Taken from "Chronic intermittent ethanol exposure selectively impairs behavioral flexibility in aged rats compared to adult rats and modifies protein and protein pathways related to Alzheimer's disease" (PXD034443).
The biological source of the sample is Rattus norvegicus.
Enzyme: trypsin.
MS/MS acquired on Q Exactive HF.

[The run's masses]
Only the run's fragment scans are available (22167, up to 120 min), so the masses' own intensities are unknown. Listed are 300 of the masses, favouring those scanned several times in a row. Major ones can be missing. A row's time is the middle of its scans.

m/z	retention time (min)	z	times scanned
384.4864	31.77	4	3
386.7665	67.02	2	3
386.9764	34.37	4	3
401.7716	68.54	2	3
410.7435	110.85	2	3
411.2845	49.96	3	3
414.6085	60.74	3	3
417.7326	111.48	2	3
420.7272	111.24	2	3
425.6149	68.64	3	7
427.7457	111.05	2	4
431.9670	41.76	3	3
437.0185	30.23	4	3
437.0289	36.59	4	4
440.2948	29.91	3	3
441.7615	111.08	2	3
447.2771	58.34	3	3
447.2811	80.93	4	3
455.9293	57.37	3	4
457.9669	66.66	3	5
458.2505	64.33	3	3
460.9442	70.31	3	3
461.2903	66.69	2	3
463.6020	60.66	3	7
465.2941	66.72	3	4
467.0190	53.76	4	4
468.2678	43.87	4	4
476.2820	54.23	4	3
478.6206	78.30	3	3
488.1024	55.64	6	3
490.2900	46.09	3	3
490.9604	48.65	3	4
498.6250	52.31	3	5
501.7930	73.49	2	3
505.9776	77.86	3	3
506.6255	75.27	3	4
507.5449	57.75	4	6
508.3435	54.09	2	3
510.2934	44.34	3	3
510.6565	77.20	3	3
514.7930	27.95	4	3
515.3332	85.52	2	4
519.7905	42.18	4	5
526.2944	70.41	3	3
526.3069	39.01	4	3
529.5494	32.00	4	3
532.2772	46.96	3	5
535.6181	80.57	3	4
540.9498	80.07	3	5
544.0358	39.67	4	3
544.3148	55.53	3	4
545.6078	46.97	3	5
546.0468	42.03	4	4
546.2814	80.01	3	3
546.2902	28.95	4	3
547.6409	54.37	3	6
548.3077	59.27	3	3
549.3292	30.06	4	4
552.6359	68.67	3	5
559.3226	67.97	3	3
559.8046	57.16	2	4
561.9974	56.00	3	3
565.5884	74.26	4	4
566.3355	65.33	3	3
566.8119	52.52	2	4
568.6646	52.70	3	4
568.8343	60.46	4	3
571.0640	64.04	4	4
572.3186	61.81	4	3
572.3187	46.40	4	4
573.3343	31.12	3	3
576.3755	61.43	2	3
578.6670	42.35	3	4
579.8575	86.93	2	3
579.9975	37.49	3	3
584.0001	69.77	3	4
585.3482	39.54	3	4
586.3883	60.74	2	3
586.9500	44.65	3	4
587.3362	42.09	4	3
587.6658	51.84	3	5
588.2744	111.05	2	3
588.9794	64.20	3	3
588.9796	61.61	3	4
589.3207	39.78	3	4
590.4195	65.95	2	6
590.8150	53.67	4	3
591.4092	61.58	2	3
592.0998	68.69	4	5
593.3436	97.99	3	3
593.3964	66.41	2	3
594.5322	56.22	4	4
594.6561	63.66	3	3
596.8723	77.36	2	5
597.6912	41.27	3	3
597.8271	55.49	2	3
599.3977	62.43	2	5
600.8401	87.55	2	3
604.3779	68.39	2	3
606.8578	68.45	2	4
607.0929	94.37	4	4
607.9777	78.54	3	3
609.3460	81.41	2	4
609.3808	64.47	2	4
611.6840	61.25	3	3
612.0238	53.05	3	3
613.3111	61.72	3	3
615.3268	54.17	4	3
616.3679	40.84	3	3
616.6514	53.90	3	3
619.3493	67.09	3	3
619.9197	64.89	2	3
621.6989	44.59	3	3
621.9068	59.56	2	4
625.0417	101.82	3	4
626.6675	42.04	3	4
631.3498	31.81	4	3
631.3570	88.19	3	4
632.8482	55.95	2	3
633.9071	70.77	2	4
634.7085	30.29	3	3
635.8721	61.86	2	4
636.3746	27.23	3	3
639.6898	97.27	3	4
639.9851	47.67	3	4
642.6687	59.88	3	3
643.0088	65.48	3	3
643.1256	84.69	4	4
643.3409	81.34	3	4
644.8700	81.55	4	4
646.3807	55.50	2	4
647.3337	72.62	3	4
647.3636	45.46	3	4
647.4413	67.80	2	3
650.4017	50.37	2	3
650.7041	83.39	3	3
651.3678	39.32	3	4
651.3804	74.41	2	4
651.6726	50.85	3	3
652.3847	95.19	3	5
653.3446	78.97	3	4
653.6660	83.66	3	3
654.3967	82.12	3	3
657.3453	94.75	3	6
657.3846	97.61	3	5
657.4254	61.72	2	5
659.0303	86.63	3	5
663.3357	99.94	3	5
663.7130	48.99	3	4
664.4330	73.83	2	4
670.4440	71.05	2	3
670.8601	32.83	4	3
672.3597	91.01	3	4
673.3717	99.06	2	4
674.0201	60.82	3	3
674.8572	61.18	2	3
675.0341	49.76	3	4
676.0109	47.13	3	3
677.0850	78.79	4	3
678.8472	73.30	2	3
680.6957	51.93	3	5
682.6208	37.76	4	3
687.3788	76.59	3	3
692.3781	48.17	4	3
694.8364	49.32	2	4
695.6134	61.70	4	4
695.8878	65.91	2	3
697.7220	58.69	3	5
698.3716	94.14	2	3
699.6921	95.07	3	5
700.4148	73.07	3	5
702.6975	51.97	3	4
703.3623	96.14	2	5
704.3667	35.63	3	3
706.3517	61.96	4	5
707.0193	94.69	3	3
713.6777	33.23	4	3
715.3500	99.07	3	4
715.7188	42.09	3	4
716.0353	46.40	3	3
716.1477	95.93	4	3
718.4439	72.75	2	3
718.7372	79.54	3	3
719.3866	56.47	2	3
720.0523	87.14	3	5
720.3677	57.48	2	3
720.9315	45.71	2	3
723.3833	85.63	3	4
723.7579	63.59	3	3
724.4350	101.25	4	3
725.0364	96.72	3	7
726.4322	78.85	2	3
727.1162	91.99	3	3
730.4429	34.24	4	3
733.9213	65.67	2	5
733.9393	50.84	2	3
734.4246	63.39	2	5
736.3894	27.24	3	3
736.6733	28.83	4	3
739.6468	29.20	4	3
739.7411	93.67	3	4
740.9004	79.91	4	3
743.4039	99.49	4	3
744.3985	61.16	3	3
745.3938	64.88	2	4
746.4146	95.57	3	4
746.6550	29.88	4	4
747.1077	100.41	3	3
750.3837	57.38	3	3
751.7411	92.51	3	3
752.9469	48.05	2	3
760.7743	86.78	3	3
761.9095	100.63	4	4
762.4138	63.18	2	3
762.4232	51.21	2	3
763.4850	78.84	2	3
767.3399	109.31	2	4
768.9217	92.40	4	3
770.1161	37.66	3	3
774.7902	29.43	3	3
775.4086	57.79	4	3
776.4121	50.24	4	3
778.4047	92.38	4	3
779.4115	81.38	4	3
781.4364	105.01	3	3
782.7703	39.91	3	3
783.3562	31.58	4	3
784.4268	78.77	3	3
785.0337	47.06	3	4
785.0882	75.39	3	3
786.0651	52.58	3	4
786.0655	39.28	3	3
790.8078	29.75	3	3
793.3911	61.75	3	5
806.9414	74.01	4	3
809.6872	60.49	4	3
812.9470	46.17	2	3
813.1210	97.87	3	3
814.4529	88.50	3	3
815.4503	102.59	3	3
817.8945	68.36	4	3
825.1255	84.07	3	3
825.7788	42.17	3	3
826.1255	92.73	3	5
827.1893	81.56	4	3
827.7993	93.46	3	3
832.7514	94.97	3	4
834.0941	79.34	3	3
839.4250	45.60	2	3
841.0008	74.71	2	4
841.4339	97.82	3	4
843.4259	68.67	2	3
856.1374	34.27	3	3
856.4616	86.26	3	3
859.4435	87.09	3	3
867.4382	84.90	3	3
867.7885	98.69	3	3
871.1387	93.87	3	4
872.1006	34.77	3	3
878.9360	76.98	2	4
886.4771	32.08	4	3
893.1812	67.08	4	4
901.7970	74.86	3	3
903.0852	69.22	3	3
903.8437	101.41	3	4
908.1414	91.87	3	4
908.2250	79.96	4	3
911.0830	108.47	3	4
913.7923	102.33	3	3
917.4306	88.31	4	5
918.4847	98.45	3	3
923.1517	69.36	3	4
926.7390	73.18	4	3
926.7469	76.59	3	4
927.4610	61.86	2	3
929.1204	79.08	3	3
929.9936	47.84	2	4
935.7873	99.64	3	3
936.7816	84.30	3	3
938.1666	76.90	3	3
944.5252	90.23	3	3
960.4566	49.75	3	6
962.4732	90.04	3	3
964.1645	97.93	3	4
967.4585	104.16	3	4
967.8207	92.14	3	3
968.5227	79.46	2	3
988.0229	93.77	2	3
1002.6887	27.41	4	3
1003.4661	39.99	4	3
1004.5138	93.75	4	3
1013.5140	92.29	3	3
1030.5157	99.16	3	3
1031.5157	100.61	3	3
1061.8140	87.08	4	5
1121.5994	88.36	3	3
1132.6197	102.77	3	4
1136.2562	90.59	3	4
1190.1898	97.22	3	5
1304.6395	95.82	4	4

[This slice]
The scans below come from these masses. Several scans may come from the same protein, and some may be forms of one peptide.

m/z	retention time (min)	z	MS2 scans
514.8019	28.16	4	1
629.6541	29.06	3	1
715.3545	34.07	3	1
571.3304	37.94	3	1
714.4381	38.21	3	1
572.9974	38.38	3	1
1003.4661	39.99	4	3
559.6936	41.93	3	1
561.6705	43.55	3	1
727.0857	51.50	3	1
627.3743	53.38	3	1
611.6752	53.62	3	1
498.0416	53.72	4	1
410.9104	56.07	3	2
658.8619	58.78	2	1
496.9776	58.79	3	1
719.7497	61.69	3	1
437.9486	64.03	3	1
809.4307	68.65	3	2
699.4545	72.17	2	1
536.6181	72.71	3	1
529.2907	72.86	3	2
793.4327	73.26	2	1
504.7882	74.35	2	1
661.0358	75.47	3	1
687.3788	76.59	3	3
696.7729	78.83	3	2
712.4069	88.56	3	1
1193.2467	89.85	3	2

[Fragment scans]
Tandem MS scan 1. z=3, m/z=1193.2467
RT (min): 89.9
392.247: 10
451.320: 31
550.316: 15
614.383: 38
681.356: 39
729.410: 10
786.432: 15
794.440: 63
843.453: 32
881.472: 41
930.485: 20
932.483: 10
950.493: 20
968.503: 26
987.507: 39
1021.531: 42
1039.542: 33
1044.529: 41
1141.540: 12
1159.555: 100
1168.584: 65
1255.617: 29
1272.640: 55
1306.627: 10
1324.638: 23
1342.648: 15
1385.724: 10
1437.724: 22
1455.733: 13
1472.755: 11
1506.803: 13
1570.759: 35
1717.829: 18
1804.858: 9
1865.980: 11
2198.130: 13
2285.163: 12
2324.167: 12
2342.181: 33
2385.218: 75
Best match: [TMTpro]-SSAMLSSAESSLDFSQSSSLLNGGSGGDYK[TMTpro] (90%)
From: Neurofilament medium polypeptide (Nefm, P12839)
Ions assigned: 1168.584 [b(9)], 794.440 [b(5)], 1021.531 [b(8)-H2O], 1044.529 [y(8)], 881.472 [b(6)], 681.356 [b(4)], 987.507 [y(7)], 614.383 [y(2)], 1570.759 [b(13)], 1039.542 [b(8)], 843.453 [y(5)], 451.320 [y(1)], 1255.617 [b(10)], 968.503 [b(7)], 1324.638 [b(11)-H2O], 1437.724 [b(12)-H2O], 930.485 [y(6)], 950.493 [b(7)-H2O], 1717.829 [b(14)], 1342.648 [b(11)], 550.316 [b(3)], 786.432 [y(4)], 1455.733 [b(12)], 1141.540 [y(9)-NH3], 729.410 [y(3)], 392.247 [b(1)], 1804.858 [b(15)]

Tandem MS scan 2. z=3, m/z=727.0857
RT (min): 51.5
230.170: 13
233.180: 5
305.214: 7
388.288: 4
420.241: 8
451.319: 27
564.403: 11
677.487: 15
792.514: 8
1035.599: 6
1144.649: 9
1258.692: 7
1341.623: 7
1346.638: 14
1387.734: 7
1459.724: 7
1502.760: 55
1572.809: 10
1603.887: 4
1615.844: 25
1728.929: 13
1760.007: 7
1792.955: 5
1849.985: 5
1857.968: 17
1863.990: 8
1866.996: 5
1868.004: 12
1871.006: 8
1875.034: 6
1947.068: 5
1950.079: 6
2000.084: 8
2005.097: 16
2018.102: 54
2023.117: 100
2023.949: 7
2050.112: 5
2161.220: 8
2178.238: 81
Best match: [TMTpro]-DK[TMTpro]YENEDLIK[TMTpro] (99%)
From: Coiled-coil domain-containing protein 25 (Ccdc25, D4AAU6)
Ions assigned: 1502.760 [b(7)], 451.319 [y(1)], 1615.844 [b(8)], 677.487 [y(3)], 1728.929 [b(9)], 564.403 [y(2)], 1144.649 [b(4)], 420.241 [b(1)], 792.514 [y(4)], 1387.734 [b(6)], 1760.007 [y(9)], 1258.692 [b(5)], 305.214 [whole tag], 1035.599 [y(6)]

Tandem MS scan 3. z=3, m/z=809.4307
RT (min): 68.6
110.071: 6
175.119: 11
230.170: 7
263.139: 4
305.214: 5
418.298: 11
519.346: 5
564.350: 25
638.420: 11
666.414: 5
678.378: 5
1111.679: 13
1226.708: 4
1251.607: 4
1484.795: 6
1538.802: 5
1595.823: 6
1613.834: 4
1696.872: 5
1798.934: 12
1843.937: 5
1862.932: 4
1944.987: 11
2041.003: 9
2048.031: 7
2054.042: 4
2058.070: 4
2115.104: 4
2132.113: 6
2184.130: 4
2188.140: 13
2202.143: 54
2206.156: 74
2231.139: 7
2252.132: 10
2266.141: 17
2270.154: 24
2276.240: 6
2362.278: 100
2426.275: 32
Best match: [TMTpro]-LTFM[Oxidation]EEEDK[TMTpro]DLYIR (99%)
From: Dipeptidyl peptidase 3 (Dpp3, O55096)
Ions assigned: 2426.275 [precursor], 564.350 [y(4)], 1111.679 [y(6)], 1798.934 [b(10)-CH4SO], 175.119 [y(1)], 418.298 [b(1)], 1944.987 [y(13)-CH4SO], 638.420 [a(3)], 1595.823 [y(10)-H2O], 1484.795 [y(9)], 678.378 [y(8)²⁺], 1843.937 [y(12)-CH4SO], 666.414 [b(3)], 519.346 [b(2)], 305.214 [whole tag], 1696.872 [y(11)-CH4SO], 1251.607 [b(8)-CH4SO], 1613.834 [y(10)], 1226.708 [y(7)], 1862.932 [b(10)]

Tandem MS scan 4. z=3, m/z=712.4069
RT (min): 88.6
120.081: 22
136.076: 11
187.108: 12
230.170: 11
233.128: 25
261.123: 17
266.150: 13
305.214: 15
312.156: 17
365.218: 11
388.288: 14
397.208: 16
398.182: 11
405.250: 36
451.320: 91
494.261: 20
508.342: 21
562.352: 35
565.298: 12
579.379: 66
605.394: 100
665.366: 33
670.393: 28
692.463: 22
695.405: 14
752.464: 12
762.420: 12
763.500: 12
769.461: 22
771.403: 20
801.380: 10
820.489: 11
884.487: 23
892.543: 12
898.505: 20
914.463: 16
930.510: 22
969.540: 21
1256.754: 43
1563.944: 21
Best match: DVPYPPPLPPAVEAIQK[TMTpro] (99%)
From: Prostaglandin reductase 2 (Ptgr2, Q5BK81)
Ions assigned: 451.320 [y(1)], 579.379 [y(2)], 1256.754 [y(9)], 405.250 [internal PPPL], 562.352 [y(2)-NH3], 665.366 [internal PYPPPL], 692.463 [y(3)], 1563.944 [y(12)], 494.261 [internal PPAVE], 312.156 [b(3)], 397.208 [internal PAVE], 305.214 [whole tag], 266.150 [internal PPA], 892.543 [y(5)], 187.108 [a(2)], 565.298 [internal PPAVEA], 763.500 [y(4)], 365.218 [internal PPAV], 136.076 [imm Y]

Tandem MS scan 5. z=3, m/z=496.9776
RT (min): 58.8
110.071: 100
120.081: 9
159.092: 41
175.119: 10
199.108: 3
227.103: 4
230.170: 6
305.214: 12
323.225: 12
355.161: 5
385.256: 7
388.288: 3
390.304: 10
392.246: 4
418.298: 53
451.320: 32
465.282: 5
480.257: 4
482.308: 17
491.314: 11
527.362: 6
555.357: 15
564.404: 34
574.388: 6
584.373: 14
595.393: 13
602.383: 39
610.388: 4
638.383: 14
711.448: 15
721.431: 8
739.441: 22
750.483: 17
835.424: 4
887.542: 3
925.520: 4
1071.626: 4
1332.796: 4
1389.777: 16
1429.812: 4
Best match: [TMTpro]-LPSHWLK[TMTpro] (99%)
From: Polybromo 1 (Pbrm1, A0A8I5ZMW9)
Ions assigned: 110.071 [imm H], 418.298 [b(1)], 159.092 [imm W], 602.383 [b(3)], 564.404 [y(2)], 451.320 [y(1)], 739.441 [b(4)], 750.483 [y(3)], 711.448 [a(4)], 584.373 [b(3)-H2O], 305.214 [whole tag], 390.304 [a(1)], 721.431 [b(4)-H2O], 574.388 [a(3)], 1071.626 [y(6)], 925.520 [b(5)], 887.542 [y(4)]

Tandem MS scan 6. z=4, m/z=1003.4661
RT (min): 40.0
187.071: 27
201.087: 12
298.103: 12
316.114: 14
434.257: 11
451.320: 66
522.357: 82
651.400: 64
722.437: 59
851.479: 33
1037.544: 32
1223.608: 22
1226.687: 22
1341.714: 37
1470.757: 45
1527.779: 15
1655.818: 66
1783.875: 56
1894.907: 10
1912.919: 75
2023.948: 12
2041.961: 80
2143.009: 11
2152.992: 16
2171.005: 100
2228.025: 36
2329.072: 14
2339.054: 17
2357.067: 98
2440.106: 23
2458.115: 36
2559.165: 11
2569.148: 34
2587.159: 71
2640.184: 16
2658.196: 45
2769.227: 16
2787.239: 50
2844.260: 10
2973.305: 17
Best match: [TMTpro]-EGSSEK[TMTpro]DEGEQEEEGETEAEGEGEEAEAK[TMTpro] (90%)
From: Neurofilament medium polypeptide (Nefm, P12839)
Ions assigned: 522.357 [y(2)], 451.320 [y(1)], 651.400 [y(3)], 722.437 [y(4)], 1470.757 [b(8)], 1341.714 [b(7)], 851.479 [y(5)], 1037.544 [y(7)], 1223.608 [y(9)], 1226.687 [b(6)], 1527.779 [b(9)], 316.114 [internal EGE], 298.103 [internal EGE-H2O], 434.257 [b(1)]

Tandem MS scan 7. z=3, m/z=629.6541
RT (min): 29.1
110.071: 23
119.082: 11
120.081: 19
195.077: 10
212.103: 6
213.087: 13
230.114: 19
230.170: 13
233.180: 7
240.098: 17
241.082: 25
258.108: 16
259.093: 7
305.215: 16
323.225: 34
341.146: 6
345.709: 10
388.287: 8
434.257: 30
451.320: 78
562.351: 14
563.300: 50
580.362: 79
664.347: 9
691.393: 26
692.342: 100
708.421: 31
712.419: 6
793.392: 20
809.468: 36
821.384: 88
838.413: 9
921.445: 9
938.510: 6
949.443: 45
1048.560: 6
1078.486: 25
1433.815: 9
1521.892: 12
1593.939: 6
Best match: [TMTpro]-EEEEQETQEK[TMTpro] (99%)
From: Neurofilament medium polypeptide (Nefm, P12839)
Ions assigned: 692.342 [b(3)], 821.384 [b(4)], 580.362 [y(2)], 451.320 [y(1)], 563.300 [b(2)], 949.443 [b(5)], 809.468 [y(4)], 708.421 [y(3)], 434.257 [b(1)], 691.393 [y(3)-NH3], 1078.486 [b(6)], 241.082 [internal EE-H2O], 793.392 [a(4)], 230.114 [internal TQ], 240.098 [internal EQ-H2O], 258.108 [internal EQ], 305.215 [whole tag], 562.351 [y(2)-H2O], 345.709 [y(3)-H2O²⁺], 921.445 [a(5)], 664.347 [a(3)], 259.093 [internal EE], 1048.560 [y(6)-H2O], 938.510 [y(5)], 212.103 [internal TQ-H2O]

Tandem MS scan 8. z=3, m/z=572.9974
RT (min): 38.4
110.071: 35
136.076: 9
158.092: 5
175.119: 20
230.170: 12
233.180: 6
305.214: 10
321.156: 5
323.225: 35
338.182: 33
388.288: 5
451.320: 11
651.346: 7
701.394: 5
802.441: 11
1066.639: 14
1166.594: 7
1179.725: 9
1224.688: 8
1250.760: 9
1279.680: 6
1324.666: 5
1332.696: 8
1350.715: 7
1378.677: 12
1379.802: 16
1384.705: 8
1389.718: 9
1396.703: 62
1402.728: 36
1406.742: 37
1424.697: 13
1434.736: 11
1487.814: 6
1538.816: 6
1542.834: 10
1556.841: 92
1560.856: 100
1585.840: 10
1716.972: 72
Best match: [TMTpro]-AK[TMTpro]EEIAEYR (99%)
From: Neurofilament medium polypeptide (Nefm, P12839)
Ions assigned: 1716.972 [precursor], 338.182 [y(2)], 175.119 [y(1)], 1379.802 [b(7)], 1066.639 [b(4)], 305.214 [whole tag], 1250.760 [b(6)], 1179.725 [b(5)], 136.076 [imm Y], 651.346 [y(5)], 158.092 [y(1)-NH3], 321.156 [y(2)-NH3]

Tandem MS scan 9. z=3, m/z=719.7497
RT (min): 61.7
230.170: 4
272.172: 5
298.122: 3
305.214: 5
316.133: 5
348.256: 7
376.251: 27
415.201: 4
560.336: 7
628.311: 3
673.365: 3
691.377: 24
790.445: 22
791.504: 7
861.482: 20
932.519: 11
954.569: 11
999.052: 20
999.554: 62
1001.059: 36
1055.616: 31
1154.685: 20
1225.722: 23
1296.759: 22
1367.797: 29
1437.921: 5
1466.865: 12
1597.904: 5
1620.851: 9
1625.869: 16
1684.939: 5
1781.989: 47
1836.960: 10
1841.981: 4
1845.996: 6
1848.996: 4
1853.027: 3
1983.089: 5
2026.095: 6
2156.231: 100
Best match: [TMTpro]-APSMVAAAVTYSK[TMTpro]PR (99%)
From: ATP synthase F(0) complex subunit g, mitochondrial (Atp5mg, Q6PDU7)
Ions assigned: 1781.989 [y(14)], 1055.616 [y(6)], 1367.797 [y(10)], 376.251 [b(1)], 691.377 [b(4)], 1225.722 [y(8)], 790.445 [b(5)], 1296.759 [y(9)], 1154.685 [y(7)], 861.482 [b(6)], 1466.865 [y(11)], 954.569 [y(5)], 932.519 [b(7)], 791.504 [y(4)], 348.256 [a(1)], 560.336 [b(3)], 1597.904 [y(12)], 305.214 [whole tag], 272.172 [y(2)], 1684.939 [y(13)], 316.133 [internal PSM], 415.201 [internal PSMV], 673.365 [b(4)-H2O], 298.122 [internal PSM-H2O]

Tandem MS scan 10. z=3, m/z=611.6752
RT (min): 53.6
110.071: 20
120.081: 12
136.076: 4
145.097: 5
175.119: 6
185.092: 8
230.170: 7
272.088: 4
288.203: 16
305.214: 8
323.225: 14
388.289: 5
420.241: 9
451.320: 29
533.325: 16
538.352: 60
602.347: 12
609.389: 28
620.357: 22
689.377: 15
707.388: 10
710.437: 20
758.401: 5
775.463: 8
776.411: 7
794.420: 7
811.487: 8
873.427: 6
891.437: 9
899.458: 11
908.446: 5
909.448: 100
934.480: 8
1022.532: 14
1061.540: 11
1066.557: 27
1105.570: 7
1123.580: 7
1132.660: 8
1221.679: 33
Best match: [TMTpro]-DLSSSDLTTASK[TMTpro] (99%)
From: Alpha-1-macroglobulin (A1m, Q63041)
Ions assigned: 909.448 [b(6)], 538.352 [y(2)], 451.320 [y(1)], 609.389 [y(3)], 620.357 [b(3)], 710.437 [y(4)], 533.325 [b(2)], 689.377 [b(4)-H2O], 1022.532 [b(7)], 602.347 [b(3)-H2O], 707.388 [b(4)], 420.241 [b(1)], 891.437 [b(6)-H2O], 811.487 [y(5)], 305.214 [whole tag], 776.411 [b(5)-H2O], 794.420 [b(5)], 1105.570 [b(8)-H2O], 1123.580 [b(8)]

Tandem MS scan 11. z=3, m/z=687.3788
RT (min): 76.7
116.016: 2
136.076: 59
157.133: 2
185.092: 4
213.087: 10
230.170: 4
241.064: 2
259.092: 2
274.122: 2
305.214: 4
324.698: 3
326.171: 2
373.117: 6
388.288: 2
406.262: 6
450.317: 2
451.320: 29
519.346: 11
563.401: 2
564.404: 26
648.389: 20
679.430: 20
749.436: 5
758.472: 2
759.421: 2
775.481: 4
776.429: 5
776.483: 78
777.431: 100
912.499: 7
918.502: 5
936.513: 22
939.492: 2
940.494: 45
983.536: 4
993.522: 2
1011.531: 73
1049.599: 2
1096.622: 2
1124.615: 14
Best match: [TMTpro]-TIEEYAIC[Carbamidomethyl]PDLK[TMTpro] (99%)
From: Phosphoglucomutase-1 (Pgm1, P38652)
Ions assigned: 777.431 [b(4)], 776.483 [y(4)], 1011.531 [b(6)], 136.076 [imm Y], 940.494 [b(5)], 451.320 [y(1)], 564.404 [y(2)], 936.513 [y(5)], 679.430 [y(3)], 648.389 [b(3)], 1124.615 [b(7)], 519.346 [b(2)], 213.087 [internal PD], 912.499 [a(5)], 406.262 [b(1)], 373.117 [internal C[Carbamidomethyl]PD], 918.502 [y(5)-H2O], 749.436 [a(4)], 983.536 [a(6)], 185.092 [internal PD-CO], 305.214 [whole tag], 1049.599 [y(6)], 259.092 [internal EE], 759.421 [b(4)-H2O], 1096.622 [a(7)], 758.472 [y(4)-H2O], 993.522 [b(6)-H2O], 274.122 [internal IC[Carbamidomethyl]], 326.171 [internal PDL]

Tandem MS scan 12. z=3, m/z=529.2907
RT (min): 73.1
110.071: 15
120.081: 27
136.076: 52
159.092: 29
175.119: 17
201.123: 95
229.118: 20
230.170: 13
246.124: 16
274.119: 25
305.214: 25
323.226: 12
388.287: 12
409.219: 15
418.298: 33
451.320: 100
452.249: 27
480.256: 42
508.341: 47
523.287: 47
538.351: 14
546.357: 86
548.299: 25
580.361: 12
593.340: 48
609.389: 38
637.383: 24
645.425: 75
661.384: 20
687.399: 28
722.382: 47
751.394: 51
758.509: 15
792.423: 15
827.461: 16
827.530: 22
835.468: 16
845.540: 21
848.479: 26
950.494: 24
Best match: [TMTpro]-M[Oxidation]ALDIEIAAYR (99%)
From: Neurofilament medium polypeptide (Nefm, P12839) (or a close relative)
Ions assigned: 136.076 [imm Y], 751.394 [b(4)], 593.340 [y(5)], 722.382 [y(6)], 523.287 [b(2)], 480.256 [y(4)], 687.399 [b(4)-CH4SO], 452.249 [b(1)], 305.214 [whole tag], 950.494 [y(8)], 175.119 [y(1)], 835.468 [y(7)], 409.219 [y(3)]

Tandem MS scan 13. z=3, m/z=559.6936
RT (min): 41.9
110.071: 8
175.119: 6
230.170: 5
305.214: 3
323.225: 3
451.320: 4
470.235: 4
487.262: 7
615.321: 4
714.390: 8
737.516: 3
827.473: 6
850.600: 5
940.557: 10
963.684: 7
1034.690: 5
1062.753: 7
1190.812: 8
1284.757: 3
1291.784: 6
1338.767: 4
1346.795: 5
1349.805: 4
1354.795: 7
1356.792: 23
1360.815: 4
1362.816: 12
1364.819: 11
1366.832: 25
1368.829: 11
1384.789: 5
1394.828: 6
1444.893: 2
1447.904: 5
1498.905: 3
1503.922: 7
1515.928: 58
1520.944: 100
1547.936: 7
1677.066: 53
Best match: [TMTpro]-K[TMTpro]LIVQPNTR (99%)
From: Dipeptidyl peptidase 3 (Dpp3, O55096)
Ions assigned: 1677.066 [precursor], 940.557 [y(8)], 1190.812 [b(5)], 714.390 [y(6)], 963.684 [b(3)], 1062.753 [b(4)], 487.262 [y(4)], 827.473 [y(7)], 175.119 [y(1)], 850.600 [b(2)], 470.235 [y(4)-NH3], 615.321 [y(5)], 305.214 [whole tag], 737.516 [b(1)]

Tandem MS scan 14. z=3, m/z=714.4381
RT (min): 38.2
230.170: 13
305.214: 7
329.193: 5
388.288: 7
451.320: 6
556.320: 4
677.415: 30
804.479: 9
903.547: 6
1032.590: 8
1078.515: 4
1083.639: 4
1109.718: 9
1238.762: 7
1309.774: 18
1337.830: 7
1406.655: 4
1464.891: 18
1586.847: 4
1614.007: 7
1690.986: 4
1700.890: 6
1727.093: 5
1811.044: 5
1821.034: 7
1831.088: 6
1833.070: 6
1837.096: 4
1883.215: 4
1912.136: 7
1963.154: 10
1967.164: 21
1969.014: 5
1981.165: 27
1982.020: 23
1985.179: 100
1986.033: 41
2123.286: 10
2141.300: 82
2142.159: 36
Best match: EEIK[TMTpro]VEK[TMTpro]PEK[TMTpro] (99%)
From: Neurofilament medium polypeptide (Nefm, P12839)
Ions assigned: 2141.300 [precursor], 677.415 [y(3)], 1464.891 [b(7)], 1109.718 [y(4)], 804.479 [b(4)], 1032.590 [b(6)], 305.214 [whole tag], 1337.830 [y(6)], 1238.762 [y(5)], 903.547 [b(5)], 451.320 [y(1)], 1883.215 [y(8)], 1690.986 [b(9)]

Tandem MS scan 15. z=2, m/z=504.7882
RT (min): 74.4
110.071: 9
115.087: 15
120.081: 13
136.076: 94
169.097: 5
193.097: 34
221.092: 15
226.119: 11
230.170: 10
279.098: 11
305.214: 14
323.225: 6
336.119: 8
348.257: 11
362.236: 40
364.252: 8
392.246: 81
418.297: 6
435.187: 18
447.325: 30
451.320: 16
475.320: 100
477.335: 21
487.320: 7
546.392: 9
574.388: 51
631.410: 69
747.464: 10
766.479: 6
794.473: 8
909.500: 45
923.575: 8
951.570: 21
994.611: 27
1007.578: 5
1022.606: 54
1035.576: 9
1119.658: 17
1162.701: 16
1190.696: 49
Best match: [TMTpro]-GIVGYD[Dehydrated]V (45%)
From: ATP synthase F(0) complex subunit g, mitochondrial (Atp5mg, Q6PDU7), if the peptide is right
Ions assigned: 475.320 [b(2)], 136.076 [imm Y], 631.410 [b(4)], 574.388 [b(3)], 362.236 [b(1)], 193.097 [internal GY-CO], 447.325 [a(2)], 435.187 [y(4)], 221.092 [internal GY], 305.214 [whole tag], 546.392 [a(3)], 794.473 [b(5)], 766.479 [a(5)]

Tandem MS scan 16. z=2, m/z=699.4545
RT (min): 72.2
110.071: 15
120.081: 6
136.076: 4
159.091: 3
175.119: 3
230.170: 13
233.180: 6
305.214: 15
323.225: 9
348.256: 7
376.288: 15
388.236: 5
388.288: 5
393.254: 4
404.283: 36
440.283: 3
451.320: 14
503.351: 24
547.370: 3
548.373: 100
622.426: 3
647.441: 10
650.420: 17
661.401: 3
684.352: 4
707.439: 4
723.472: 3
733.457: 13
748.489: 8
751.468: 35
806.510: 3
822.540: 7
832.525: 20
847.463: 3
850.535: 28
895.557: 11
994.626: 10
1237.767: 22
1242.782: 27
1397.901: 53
Best match: [TMTpro]-VVFTVPK[TMTpro] (99%)
From: Membrane-associated guanylate kinase, WW and PDZ domain-containing protein 1 (Magi1, Q4L1J4)
Ions assigned: 548.373 [y(2)], 1397.901 [precursor], 404.283 [b(1)], 751.468 [b(4)], 850.535 [b(5)], 503.351 [b(2)], 832.525 [b(5)-H2O], 650.420 [b(3)], 305.214 [whole tag], 376.288 [a(1)], 451.320 [y(1)], 733.457 [b(4)-H2O], 895.557 [y(5)], 647.441 [y(3)], 994.626 [y(6)], 748.489 [y(4)], 822.540 [a(5)], 120.081 [imm F], 622.426 [a(3)], 723.472 [a(4)]

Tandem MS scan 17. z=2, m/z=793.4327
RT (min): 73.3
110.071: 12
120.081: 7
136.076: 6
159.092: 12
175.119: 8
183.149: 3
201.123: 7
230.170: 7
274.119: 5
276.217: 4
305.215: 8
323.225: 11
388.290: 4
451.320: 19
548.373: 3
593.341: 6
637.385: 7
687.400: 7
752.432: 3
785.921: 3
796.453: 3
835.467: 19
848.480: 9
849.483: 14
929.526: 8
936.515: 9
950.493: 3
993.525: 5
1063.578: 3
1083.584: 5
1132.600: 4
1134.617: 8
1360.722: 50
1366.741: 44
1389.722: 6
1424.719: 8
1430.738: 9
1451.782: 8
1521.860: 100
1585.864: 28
The same neutral mass as scan 12, in a different charge state and at about the same time. Shared peaks include that scan's y(1), y(5), y(7) and y(8).
Best match: [TMTpro]-M[Oxidation]ALDIEIAAYR (90%)
From: Neurofilament medium polypeptide (Nefm, P12839) (or a close relative)
Ions assigned: 1585.864 [precursor], 835.467 [y(7)], 1134.617 [y(10)], 175.119 [y(1)], 929.526 [b(6)-CH4SO], 305.215 [whole tag], 687.400 [b(4)-CH4SO], 136.076 [imm Y], 593.341 [y(5)], 993.525 [b(6)], 950.493 [y(8)], 1063.578 [y(9)]

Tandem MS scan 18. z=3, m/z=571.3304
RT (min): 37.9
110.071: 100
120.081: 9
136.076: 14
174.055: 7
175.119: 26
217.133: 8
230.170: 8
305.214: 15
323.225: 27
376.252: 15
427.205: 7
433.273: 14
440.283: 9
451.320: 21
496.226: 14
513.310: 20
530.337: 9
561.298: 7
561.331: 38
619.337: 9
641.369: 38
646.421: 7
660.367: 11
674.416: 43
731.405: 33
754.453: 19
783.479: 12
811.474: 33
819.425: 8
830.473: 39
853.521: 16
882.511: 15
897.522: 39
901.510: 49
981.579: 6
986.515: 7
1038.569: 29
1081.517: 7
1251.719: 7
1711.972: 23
Best match: [TMTpro]-QQIHAVAVSEAVR (99%)
From: RCG56853, isoform CRA_a (Slc25a53, A6KNU8)
Ions assigned: 110.071 [imm H], 901.510 [y(9)], 674.416 [b(3)], 830.473 [y(8)], 561.331 [b(2)], 811.474 [b(4)], 731.405 [y(7)], 1038.569 [y(10)], 175.119 [y(1)], 1711.972 [precursor], 882.511 [b(5)], 305.214 [whole tag], 433.273 [b(1)], 783.479 [a(4)], 660.367 [y(6)], 646.421 [a(3)], 561.298 [y(5)], 981.579 [b(6)]

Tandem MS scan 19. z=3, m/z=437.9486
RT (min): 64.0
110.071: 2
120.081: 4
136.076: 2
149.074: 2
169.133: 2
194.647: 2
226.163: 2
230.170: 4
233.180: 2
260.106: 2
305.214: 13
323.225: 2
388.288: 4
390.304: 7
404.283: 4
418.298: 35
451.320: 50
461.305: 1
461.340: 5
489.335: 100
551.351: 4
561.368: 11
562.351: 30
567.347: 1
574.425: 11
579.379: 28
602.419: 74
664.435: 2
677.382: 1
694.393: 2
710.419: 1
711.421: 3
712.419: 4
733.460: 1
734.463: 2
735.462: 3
Best match: [TMTpro]-IASGVQK[TMTpro] isolated at M+1 (75%)
Ions assigned: 489.335 [b(2)], 451.320 [y(1)], 418.298 [b(1)], 562.351 [y(2)-NH3], 579.379 [y(2)], 305.214 [whole tag], 561.368 [y(2)-H2O], 390.304 [a(1)], 461.340 [a(2)], 735.462 [y(4)], 226.163 [y(1)²⁺]

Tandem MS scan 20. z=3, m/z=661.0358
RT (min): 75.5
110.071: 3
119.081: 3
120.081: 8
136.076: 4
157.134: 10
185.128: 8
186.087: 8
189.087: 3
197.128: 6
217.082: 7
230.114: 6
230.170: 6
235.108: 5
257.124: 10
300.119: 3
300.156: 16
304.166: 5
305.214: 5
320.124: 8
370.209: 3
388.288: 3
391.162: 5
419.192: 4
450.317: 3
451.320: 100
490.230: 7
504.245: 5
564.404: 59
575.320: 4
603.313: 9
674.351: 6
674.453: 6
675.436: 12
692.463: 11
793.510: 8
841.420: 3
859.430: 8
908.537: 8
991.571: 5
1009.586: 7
Best match: LADFGVAGQLTDTQIK[TMTpro] (99%)
From: Serine/threonine-protein kinase 24 (Stk24, B0LT89)
Ions assigned: 451.320 [y(1)], 564.404 [y(2)], 300.156 [b(3)], 675.436 [y(3)-NH3], 692.463 [y(3)], 257.124 [internal AGQ], 157.134 [a(2)], 603.313 [b(6)], 185.128 [b(2)], 859.430 [b(9)], 186.087 [internal GQ], 320.124 [internal DFG], 793.510 [y(4)], 908.537 [y(5)], 120.081 [imm F], 1009.586 [y(6)], 217.082 [internal TD], 674.351 [b(7)], 674.453 [y(3)-H2O], 230.114 [internal TQ], 504.245 [b(5)], 305.214 [whole tag], 304.166 [internal FGV], 991.571 [y(6)-H2O], 391.162 [internal ADFG], 419.192 [internal DFGV], 575.320 [a(6)], 370.209 [internal AGQL], 189.087 [internal TD-CO], 841.420 [b(9)-H2O]

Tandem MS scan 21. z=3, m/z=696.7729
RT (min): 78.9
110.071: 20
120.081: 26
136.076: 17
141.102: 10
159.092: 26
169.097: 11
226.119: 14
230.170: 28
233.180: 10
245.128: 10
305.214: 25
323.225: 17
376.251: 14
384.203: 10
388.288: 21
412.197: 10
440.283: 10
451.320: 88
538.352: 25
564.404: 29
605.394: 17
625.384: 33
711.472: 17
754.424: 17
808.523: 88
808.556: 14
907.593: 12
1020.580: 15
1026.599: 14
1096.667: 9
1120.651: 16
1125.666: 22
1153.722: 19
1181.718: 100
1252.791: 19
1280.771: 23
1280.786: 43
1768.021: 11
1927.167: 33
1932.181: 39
Best match: [TMTpro]-AK[TMTpro]PFEVPFLK[TMTpro] (99%)
From: ADP-sugar pyrophosphatase (Nudt5, Q6AY63)
Ions assigned: 1181.718 [b(5)], 808.523 [y(4)], 451.320 [y(1)], 1280.786 [b(6)], 564.404 [y(2)], 120.081 [imm F], 305.214 [whole tag], 1252.791 [a(6)], 1153.722 [a(5)], 711.472 [y(3)], 808.556 [b(2)], 376.251 [b(1)], 907.593 [y(5)], 245.128 [internal PF]

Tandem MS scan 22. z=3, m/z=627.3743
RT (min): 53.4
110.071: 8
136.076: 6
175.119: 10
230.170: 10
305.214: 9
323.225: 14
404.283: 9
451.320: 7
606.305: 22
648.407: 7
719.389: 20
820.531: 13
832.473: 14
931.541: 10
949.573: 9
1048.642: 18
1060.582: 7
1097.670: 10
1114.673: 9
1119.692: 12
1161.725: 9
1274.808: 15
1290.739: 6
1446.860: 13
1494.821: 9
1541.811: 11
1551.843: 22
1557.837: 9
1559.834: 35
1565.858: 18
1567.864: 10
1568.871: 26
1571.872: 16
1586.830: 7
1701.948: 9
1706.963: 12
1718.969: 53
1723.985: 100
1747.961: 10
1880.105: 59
Best match: [TMTpro]-EGDLIVEVNK[TMTpro]R (99%)
From: Membrane-associated guanylate kinase, WW and PDZ domain-containing protein 1 (Magi1, Q4L1J4)
Ions assigned: 1880.105 [precursor], 606.305 [b(3)], 719.389 [b(4)], 1048.642 [y(6)], 1274.808 [y(8)], 832.473 [b(5)], 820.531 [y(4)], 1446.860 [y(10)], 175.119 [y(1)], 931.541 [b(6)], 1161.725 [y(7)], 949.573 [y(5)], 305.214 [whole tag], 1060.582 [b(7)]

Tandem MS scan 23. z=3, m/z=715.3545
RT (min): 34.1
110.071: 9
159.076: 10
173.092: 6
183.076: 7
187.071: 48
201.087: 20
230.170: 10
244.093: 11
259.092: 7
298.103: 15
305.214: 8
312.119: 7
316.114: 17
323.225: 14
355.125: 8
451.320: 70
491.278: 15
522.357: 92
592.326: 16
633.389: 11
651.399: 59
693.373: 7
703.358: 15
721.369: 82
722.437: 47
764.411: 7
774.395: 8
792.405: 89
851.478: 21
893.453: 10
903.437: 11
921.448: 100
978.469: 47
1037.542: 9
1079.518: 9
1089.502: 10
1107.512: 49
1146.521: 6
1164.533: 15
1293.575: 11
Relative to scan 6, the neutral mass is about 1866.79 Da lighter. Recurring here: that scan's y(1), y(2), y(3), y(4), y(5) and y(7).
Best match: [TMTpro]-GETEAEGEGEEAEAK[TMTpro] (99%)
From: Neurofilament medium polypeptide (Nefm, P12839)
Ions assigned: 921.448 [b(6)], 522.357 [y(2)], 792.405 [b(5)], 721.369 [b(4)], 451.320 [y(1)], 651.399 [y(3)], 1107.512 [b(8)], 187.071 [internal EG], 722.437 [y(4)], 978.469 [b(7)], 851.478 [y(5)], 201.087 [internal EA], 316.114 [internal EGE], 592.326 [b(3)], 1164.533 [b(9)], 703.358 [b(4)-H2O], 298.103 [internal EGE-H2O], 491.278 [b(2)], 244.093 [internal GEG], 1293.575 [b(10)], 633.389 [y(3)-H2O], 903.437 [b(6)-H2O], 1089.502 [b(8)-H2O], 159.076 [internal EG-CO], 893.453 [a(6)], 1079.518 [a(8)], 1037.542 [y(7)], 305.214 [whole tag], 774.395 [b(5)-H2O], 259.092 [internal EE], 693.373 [a(4)], 764.411 [a(5)], 183.076 [internal EA-H2O], 173.092 [internal EA-CO], 1146.521 [b(9)-H2O]

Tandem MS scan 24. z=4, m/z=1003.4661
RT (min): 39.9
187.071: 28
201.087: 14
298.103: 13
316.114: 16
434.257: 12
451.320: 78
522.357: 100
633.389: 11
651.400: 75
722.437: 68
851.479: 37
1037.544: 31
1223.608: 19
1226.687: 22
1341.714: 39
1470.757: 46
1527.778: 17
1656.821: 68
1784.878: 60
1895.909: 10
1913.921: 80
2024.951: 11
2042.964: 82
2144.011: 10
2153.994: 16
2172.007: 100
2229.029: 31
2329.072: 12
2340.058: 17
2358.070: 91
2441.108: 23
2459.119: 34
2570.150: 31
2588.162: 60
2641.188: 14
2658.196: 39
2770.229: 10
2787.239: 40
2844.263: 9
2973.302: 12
Same precursor as scan 6 and at about the same time. Recurring here: that scan's b(9), y(1), y(2), y(3), y(4), y(5), y(7) and y(9).
Best match: [TMTpro]-EGSSEK[TMTpro]DEGEQEEEGETEAEGEGEEAEAK[TMTpro] (99%)
From: Neurofilament medium polypeptide (Nefm, P12839)
Ions assigned: 522.357 [y(2)], 2172.007 [b(14)], 2358.070 [b(16)], 2042.964 [b(13)], 1913.921 [b(12)], 451.320 [y(1)], 651.400 [y(3)], 1656.821 [b(10)], 722.437 [y(4)], 1784.878 [b(11)], 2588.162 [b(18)], 1470.757 [b(8)], 1341.714 [b(7)], 851.479 [y(5)], 2459.119 [b(17)], 2229.029 [b(15)], 1037.544 [y(7)], 2570.150 [b(18)-H2O], 187.071 [internal EG], 2441.108 [b(17)-H2O], 1226.687 [b(6)], 1223.608 [y(9)], 2340.058 [b(16)-H2O], 1527.778 [b(9)], 316.114 [internal EGE], 2153.994 [b(14)-H2O], 201.087 [internal EA], 2641.188 [b(19)-H2O], 298.103 [internal EGE-H2O], 434.257 [b(1)], 2024.951 [b(13)-H2O], 633.389 [y(3)-H2O], 1895.909 [b(12)-H2O], 2770.229 [b(20)-H2O], 2144.011 [a(14)]

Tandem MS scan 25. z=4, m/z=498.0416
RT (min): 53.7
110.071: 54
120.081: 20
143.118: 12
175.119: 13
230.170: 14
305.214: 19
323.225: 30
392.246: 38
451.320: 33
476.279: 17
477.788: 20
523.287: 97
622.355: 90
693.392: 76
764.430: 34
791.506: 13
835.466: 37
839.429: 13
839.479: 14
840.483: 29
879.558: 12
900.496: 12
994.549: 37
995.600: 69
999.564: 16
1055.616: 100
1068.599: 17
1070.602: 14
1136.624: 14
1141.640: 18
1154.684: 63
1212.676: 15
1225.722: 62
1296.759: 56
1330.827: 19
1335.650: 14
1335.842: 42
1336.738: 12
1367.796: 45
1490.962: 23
Compared with scan 9, the neutral mass is about 168.09 Da lighter. The peaks in common include scan 9's y(4), y(6), y(7), y(8), y(9) and y(10). Shifted by that mass: that scan's b(3) to 392.246 (b(1) here), b(4) to 523.287 (b(2) here), b(5) to 622.355 (b(3) here), b(6) to 693.392 (b(4) here), b(7) to 764.430 (b(5) here).
Best match: [TMTpro]-SMVAAAVTYSK[TMTpro]PR (99%)
From: ATP synthase F(0) complex subunit g, mitochondrial (Atp5mg, Q6PDU7)
Ions assigned: 1055.616 [y(6)], 523.287 [b(2)], 622.355 [b(3)], 693.392 [b(4)], 1154.684 [y(7)], 1225.722 [y(8)], 1296.759 [y(9)], 1367.796 [y(10)], 392.246 [b(1)], 835.466 [b(6)], 764.430 [b(5)], 477.788 [y(5)²⁺], 305.214 [whole tag], 791.506 [y(4)], 175.119 [y(1)]

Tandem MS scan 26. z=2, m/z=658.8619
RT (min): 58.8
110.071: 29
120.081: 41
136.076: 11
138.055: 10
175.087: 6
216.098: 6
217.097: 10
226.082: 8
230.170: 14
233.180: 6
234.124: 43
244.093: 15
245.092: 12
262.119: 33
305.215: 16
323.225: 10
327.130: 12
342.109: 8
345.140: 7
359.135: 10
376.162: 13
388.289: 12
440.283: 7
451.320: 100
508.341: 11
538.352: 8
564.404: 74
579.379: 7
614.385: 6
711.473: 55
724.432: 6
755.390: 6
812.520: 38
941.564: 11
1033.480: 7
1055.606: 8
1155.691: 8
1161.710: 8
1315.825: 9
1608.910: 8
Best match: NFNETFLK[TMTpro] (99%)
From: N(alpha)-acetyltransferase 15, NatA auxiliary subunit (Naa15, D3ZD89)
Ions assigned: 451.320 [y(1)], 564.404 [y(2)], 711.473 [y(3)], 234.124 [a(2)], 120.081 [imm F], 812.520 [y(4)], 262.119 [b(2)], 305.215 [whole tag], 244.093 [internal NE], 376.162 [b(3)], 327.130 [internal NET-H2O], 245.092 [b(2)-NH3], 941.564 [y(5)], 359.135 [b(3)-NH3], 226.082 [internal NE-H2O], 1055.606 [y(6)], 345.140 [internal NET], 216.098 [internal NE-CO]

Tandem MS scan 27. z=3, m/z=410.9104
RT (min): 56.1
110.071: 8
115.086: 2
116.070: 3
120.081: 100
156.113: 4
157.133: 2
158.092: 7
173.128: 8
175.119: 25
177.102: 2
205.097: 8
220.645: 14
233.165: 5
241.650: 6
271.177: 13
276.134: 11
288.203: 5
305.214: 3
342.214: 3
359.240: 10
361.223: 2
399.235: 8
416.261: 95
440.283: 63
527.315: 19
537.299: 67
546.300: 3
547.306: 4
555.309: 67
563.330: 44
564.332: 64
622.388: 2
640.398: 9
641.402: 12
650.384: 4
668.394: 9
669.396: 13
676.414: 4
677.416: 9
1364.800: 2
Best match: [TMTpro]-YSLFGALR (99%)
From: NADH-ubiquinone oxidoreductase chain 1 (Mt-nd1, P03889)
Ions assigned: 120.081 [imm F], 416.261 [y(4)], 555.309 [b(2)], 537.299 [b(2)-H2O], 440.283 [a(1)], 563.330 [y(5)], 175.119 [y(1)], 527.315 [a(2)], 271.177 [y(2)-NH3], 276.134 [internal FGA], 359.240 [y(3)], 640.398 [a(3)], 668.394 [b(3)], 205.097 [internal FG], 399.235 [y(4)-NH3], 158.092 [y(1)-NH3], 288.203 [y(2)], 650.384 [b(3)-H2O], 676.414 [y(6)], 342.214 [y(3)-NH3], 305.214 [whole tag], 546.300 [y(5)-NH3], 177.102 [internal FG-CO]

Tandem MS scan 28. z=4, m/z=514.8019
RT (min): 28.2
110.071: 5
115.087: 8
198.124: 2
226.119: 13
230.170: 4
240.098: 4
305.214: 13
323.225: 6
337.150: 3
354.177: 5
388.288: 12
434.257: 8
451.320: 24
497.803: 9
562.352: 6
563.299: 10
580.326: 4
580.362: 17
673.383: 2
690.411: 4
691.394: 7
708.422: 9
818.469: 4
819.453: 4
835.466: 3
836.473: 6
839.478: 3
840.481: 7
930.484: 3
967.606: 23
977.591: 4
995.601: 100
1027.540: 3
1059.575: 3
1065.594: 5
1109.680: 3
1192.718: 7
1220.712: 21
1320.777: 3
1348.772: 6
Best match: [TMTpro]-EEK[TMTpro]PQQQEK[TMTpro] (99%)
From: Neurofilament medium polypeptide (Nefm, P12839)
Ions assigned: 995.601 [b(3)], 451.320 [y(1)], 967.606 [a(3)], 1220.712 [b(5)], 580.362 [y(2)], 305.214 [whole tag], 226.119 [internal PQ], 563.299 [b(2)], 708.422 [y(3)], 434.257 [b(1)], 691.394 [y(3)-NH3], 1192.718 [a(5)], 562.352 [y(2)-H2O], 1348.772 [b(6)], 836.473 [y(4)], 354.177 [internal PQQ], 977.591 [b(3)-H2O], 819.453 [y(4)-NH3], 690.411 [y(3)-H2O], 818.469 [y(4)-H2O], 1320.777 [a(6)], 198.124 [internal PQ-CO]

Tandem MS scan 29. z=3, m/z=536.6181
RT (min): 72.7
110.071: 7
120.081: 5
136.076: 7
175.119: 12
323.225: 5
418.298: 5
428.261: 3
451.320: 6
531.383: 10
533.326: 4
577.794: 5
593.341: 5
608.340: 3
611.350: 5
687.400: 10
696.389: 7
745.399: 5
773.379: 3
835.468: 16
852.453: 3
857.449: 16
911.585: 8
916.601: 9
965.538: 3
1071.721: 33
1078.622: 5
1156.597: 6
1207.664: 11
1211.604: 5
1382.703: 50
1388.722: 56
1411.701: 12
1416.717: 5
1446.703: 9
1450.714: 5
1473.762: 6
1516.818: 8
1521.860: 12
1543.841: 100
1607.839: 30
Best match: [TMTpro]-M[Oxidation]ALDIEIAAYR, carrying a sodium ion in place of a proton (+21.982 Da) at an undetermined site (40%)
From: Neurofilament medium polypeptide (Nefm, P12839) (or a close relative), if the peptide is right
Ions assigned: 1607.839 [precursor], 835.468 [y(7)], 175.119 [y(1)], 136.076 [imm Y], 1156.597 [y(10)], 593.341 [y(5)], 773.379 [b(4)]

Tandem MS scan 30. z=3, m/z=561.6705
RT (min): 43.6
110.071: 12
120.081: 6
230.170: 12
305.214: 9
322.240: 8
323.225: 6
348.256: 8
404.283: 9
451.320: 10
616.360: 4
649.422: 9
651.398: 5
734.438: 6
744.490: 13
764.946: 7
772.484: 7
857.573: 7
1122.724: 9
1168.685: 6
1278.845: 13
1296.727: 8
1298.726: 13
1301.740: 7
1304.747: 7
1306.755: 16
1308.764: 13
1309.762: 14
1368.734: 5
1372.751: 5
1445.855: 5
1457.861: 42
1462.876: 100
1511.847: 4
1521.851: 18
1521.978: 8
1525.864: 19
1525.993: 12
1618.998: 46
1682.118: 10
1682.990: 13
Best match: no confident match

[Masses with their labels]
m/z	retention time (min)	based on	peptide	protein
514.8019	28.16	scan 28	[TMTpro]-EEK[TMTpro]PQQQEK[TMTpro]	Nefm
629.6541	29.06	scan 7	[TMTpro]-EEEEQETQEK[TMTpro]	Nefm
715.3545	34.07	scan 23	[TMTpro]-GETEAEGEGEEAEAK[TMTpro]	Nefm
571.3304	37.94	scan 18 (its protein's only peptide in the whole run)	[TMTpro]-QQIHAVAVSEAVR	Slc25a53 (rests on one peptide)
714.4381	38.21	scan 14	EEIK[TMTpro]VEK[TMTpro]PEK[TMTpro]	Nefm
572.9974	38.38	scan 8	[TMTpro]-AK[TMTpro]EEIAEYR	Nefm
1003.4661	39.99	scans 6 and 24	[TMTpro]-EGSSEK[TMTpro]DEGEQEEEGETEAEGEGEEAEAK[TMTpro]	Nefm
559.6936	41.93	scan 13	[TMTpro]-K[TMTpro]LIVQPNTR	Dpp3
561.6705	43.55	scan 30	unassigned	-
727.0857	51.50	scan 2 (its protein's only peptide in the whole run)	[TMTpro]-DK[TMTpro]YENEDLIK[TMTpro]	Ccdc25 (rests on one peptide)
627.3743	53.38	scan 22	[TMTpro]-EGDLIVEVNK[TMTpro]R	Magi1
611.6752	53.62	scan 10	[TMTpro]-DLSSSDLTTASK[TMTpro]	A1m
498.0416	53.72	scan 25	[TMTpro]-SMVAAAVTYSK[TMTpro]PR	Atp5mg
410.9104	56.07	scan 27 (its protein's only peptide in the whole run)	[TMTpro]-YSLFGALR	Mt-nd1 (rests on one peptide)
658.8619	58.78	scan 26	NFNETFLK[TMTpro]	Naa15
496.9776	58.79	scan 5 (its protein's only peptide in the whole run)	[TMTpro]-LPSHWLK[TMTpro]	Pbrm1 (rests on one peptide)
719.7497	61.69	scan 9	[TMTpro]-APSMVAAAVTYSK[TMTpro]PR	Atp5mg
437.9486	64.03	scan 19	[TMTpro]-IASGVQK[TMTpro] isolated at M+1 (uncertain)	-
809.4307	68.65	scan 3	[TMTpro]-LTFM[Oxidation]EEEDK[TMTpro]DLYIR	Dpp3
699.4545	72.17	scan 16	[TMTpro]-VVFTVPK[TMTpro]	Magi1
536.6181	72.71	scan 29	[TMTpro]-M[Oxidation]ALDIEIAAYR with a sodium ion in place of a proton (+21.982 Da) (unlocalised) (only a guess)	Nefm (or a close relative), if the peptide is right
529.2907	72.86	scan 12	[TMTpro]-M[Oxidation]ALDIEIAAYR	Nefm (or a close relative)
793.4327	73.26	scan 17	[TMTpro]-M[Oxidation]ALDIEIAAYR	Nefm (or a close relative)
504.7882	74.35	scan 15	[TMTpro]-GIVGYD[Dehydrated]V (only a guess)	Atp5mg, if the peptide is right
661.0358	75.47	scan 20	LADFGVAGQLTDTQIK[TMTpro]	Stk24
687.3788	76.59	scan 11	[TMTpro]-TIEEYAIC[Carbamidomethyl]PDLK[TMTpro]	Pgm1
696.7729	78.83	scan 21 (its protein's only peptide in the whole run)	[TMTpro]-AK[TMTpro]PFEVPFLK[TMTpro]	Nudt5 (rests on one peptide)
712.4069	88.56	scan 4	DVPYPPPLPPAVEAIQK[TMTpro]	Ptgr2
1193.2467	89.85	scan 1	[TMTpro]-SSAMLSSAESSLDFSQSSSLLNGGSGGDYK[TMTpro]	Nefm

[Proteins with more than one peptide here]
- Scans 1, 6, 7, 8, 12, 14, 17, 23, 24 and 28: 8 peptides of Neurofilament medium polypeptide (Nefm, P12839). These scans cover residues 65-94, 312-320, 391-401, 548-576, 592-601, 694-702 and 740-749 of its 846 residues. 1 of the peptides could also come from a close relative. Scan 29 may belong here too.
- Scans 3 and 13: 2 peptides of Dipeptidyl peptidase 3 (Dpp3, O55096). These scans cover residues 424-437 and 670-678 of its 738 residues.
- Scans 9 and 25: 2 peptides of ATP synthase F(0) complex subunit g, mitochondrial (Atp5mg, Q6PDU7). These scans cover residues 12-26 of its 103 residues. Scan 15 may belong here too.
- Scans 16 and 22: 2 peptides of Membrane-associated guanylate kinase, WW and PDZ domain-containing protein 1 (Magi1, Q4L1J4). These scans cover residues 681-691 and 924-930 of its 1255 residues.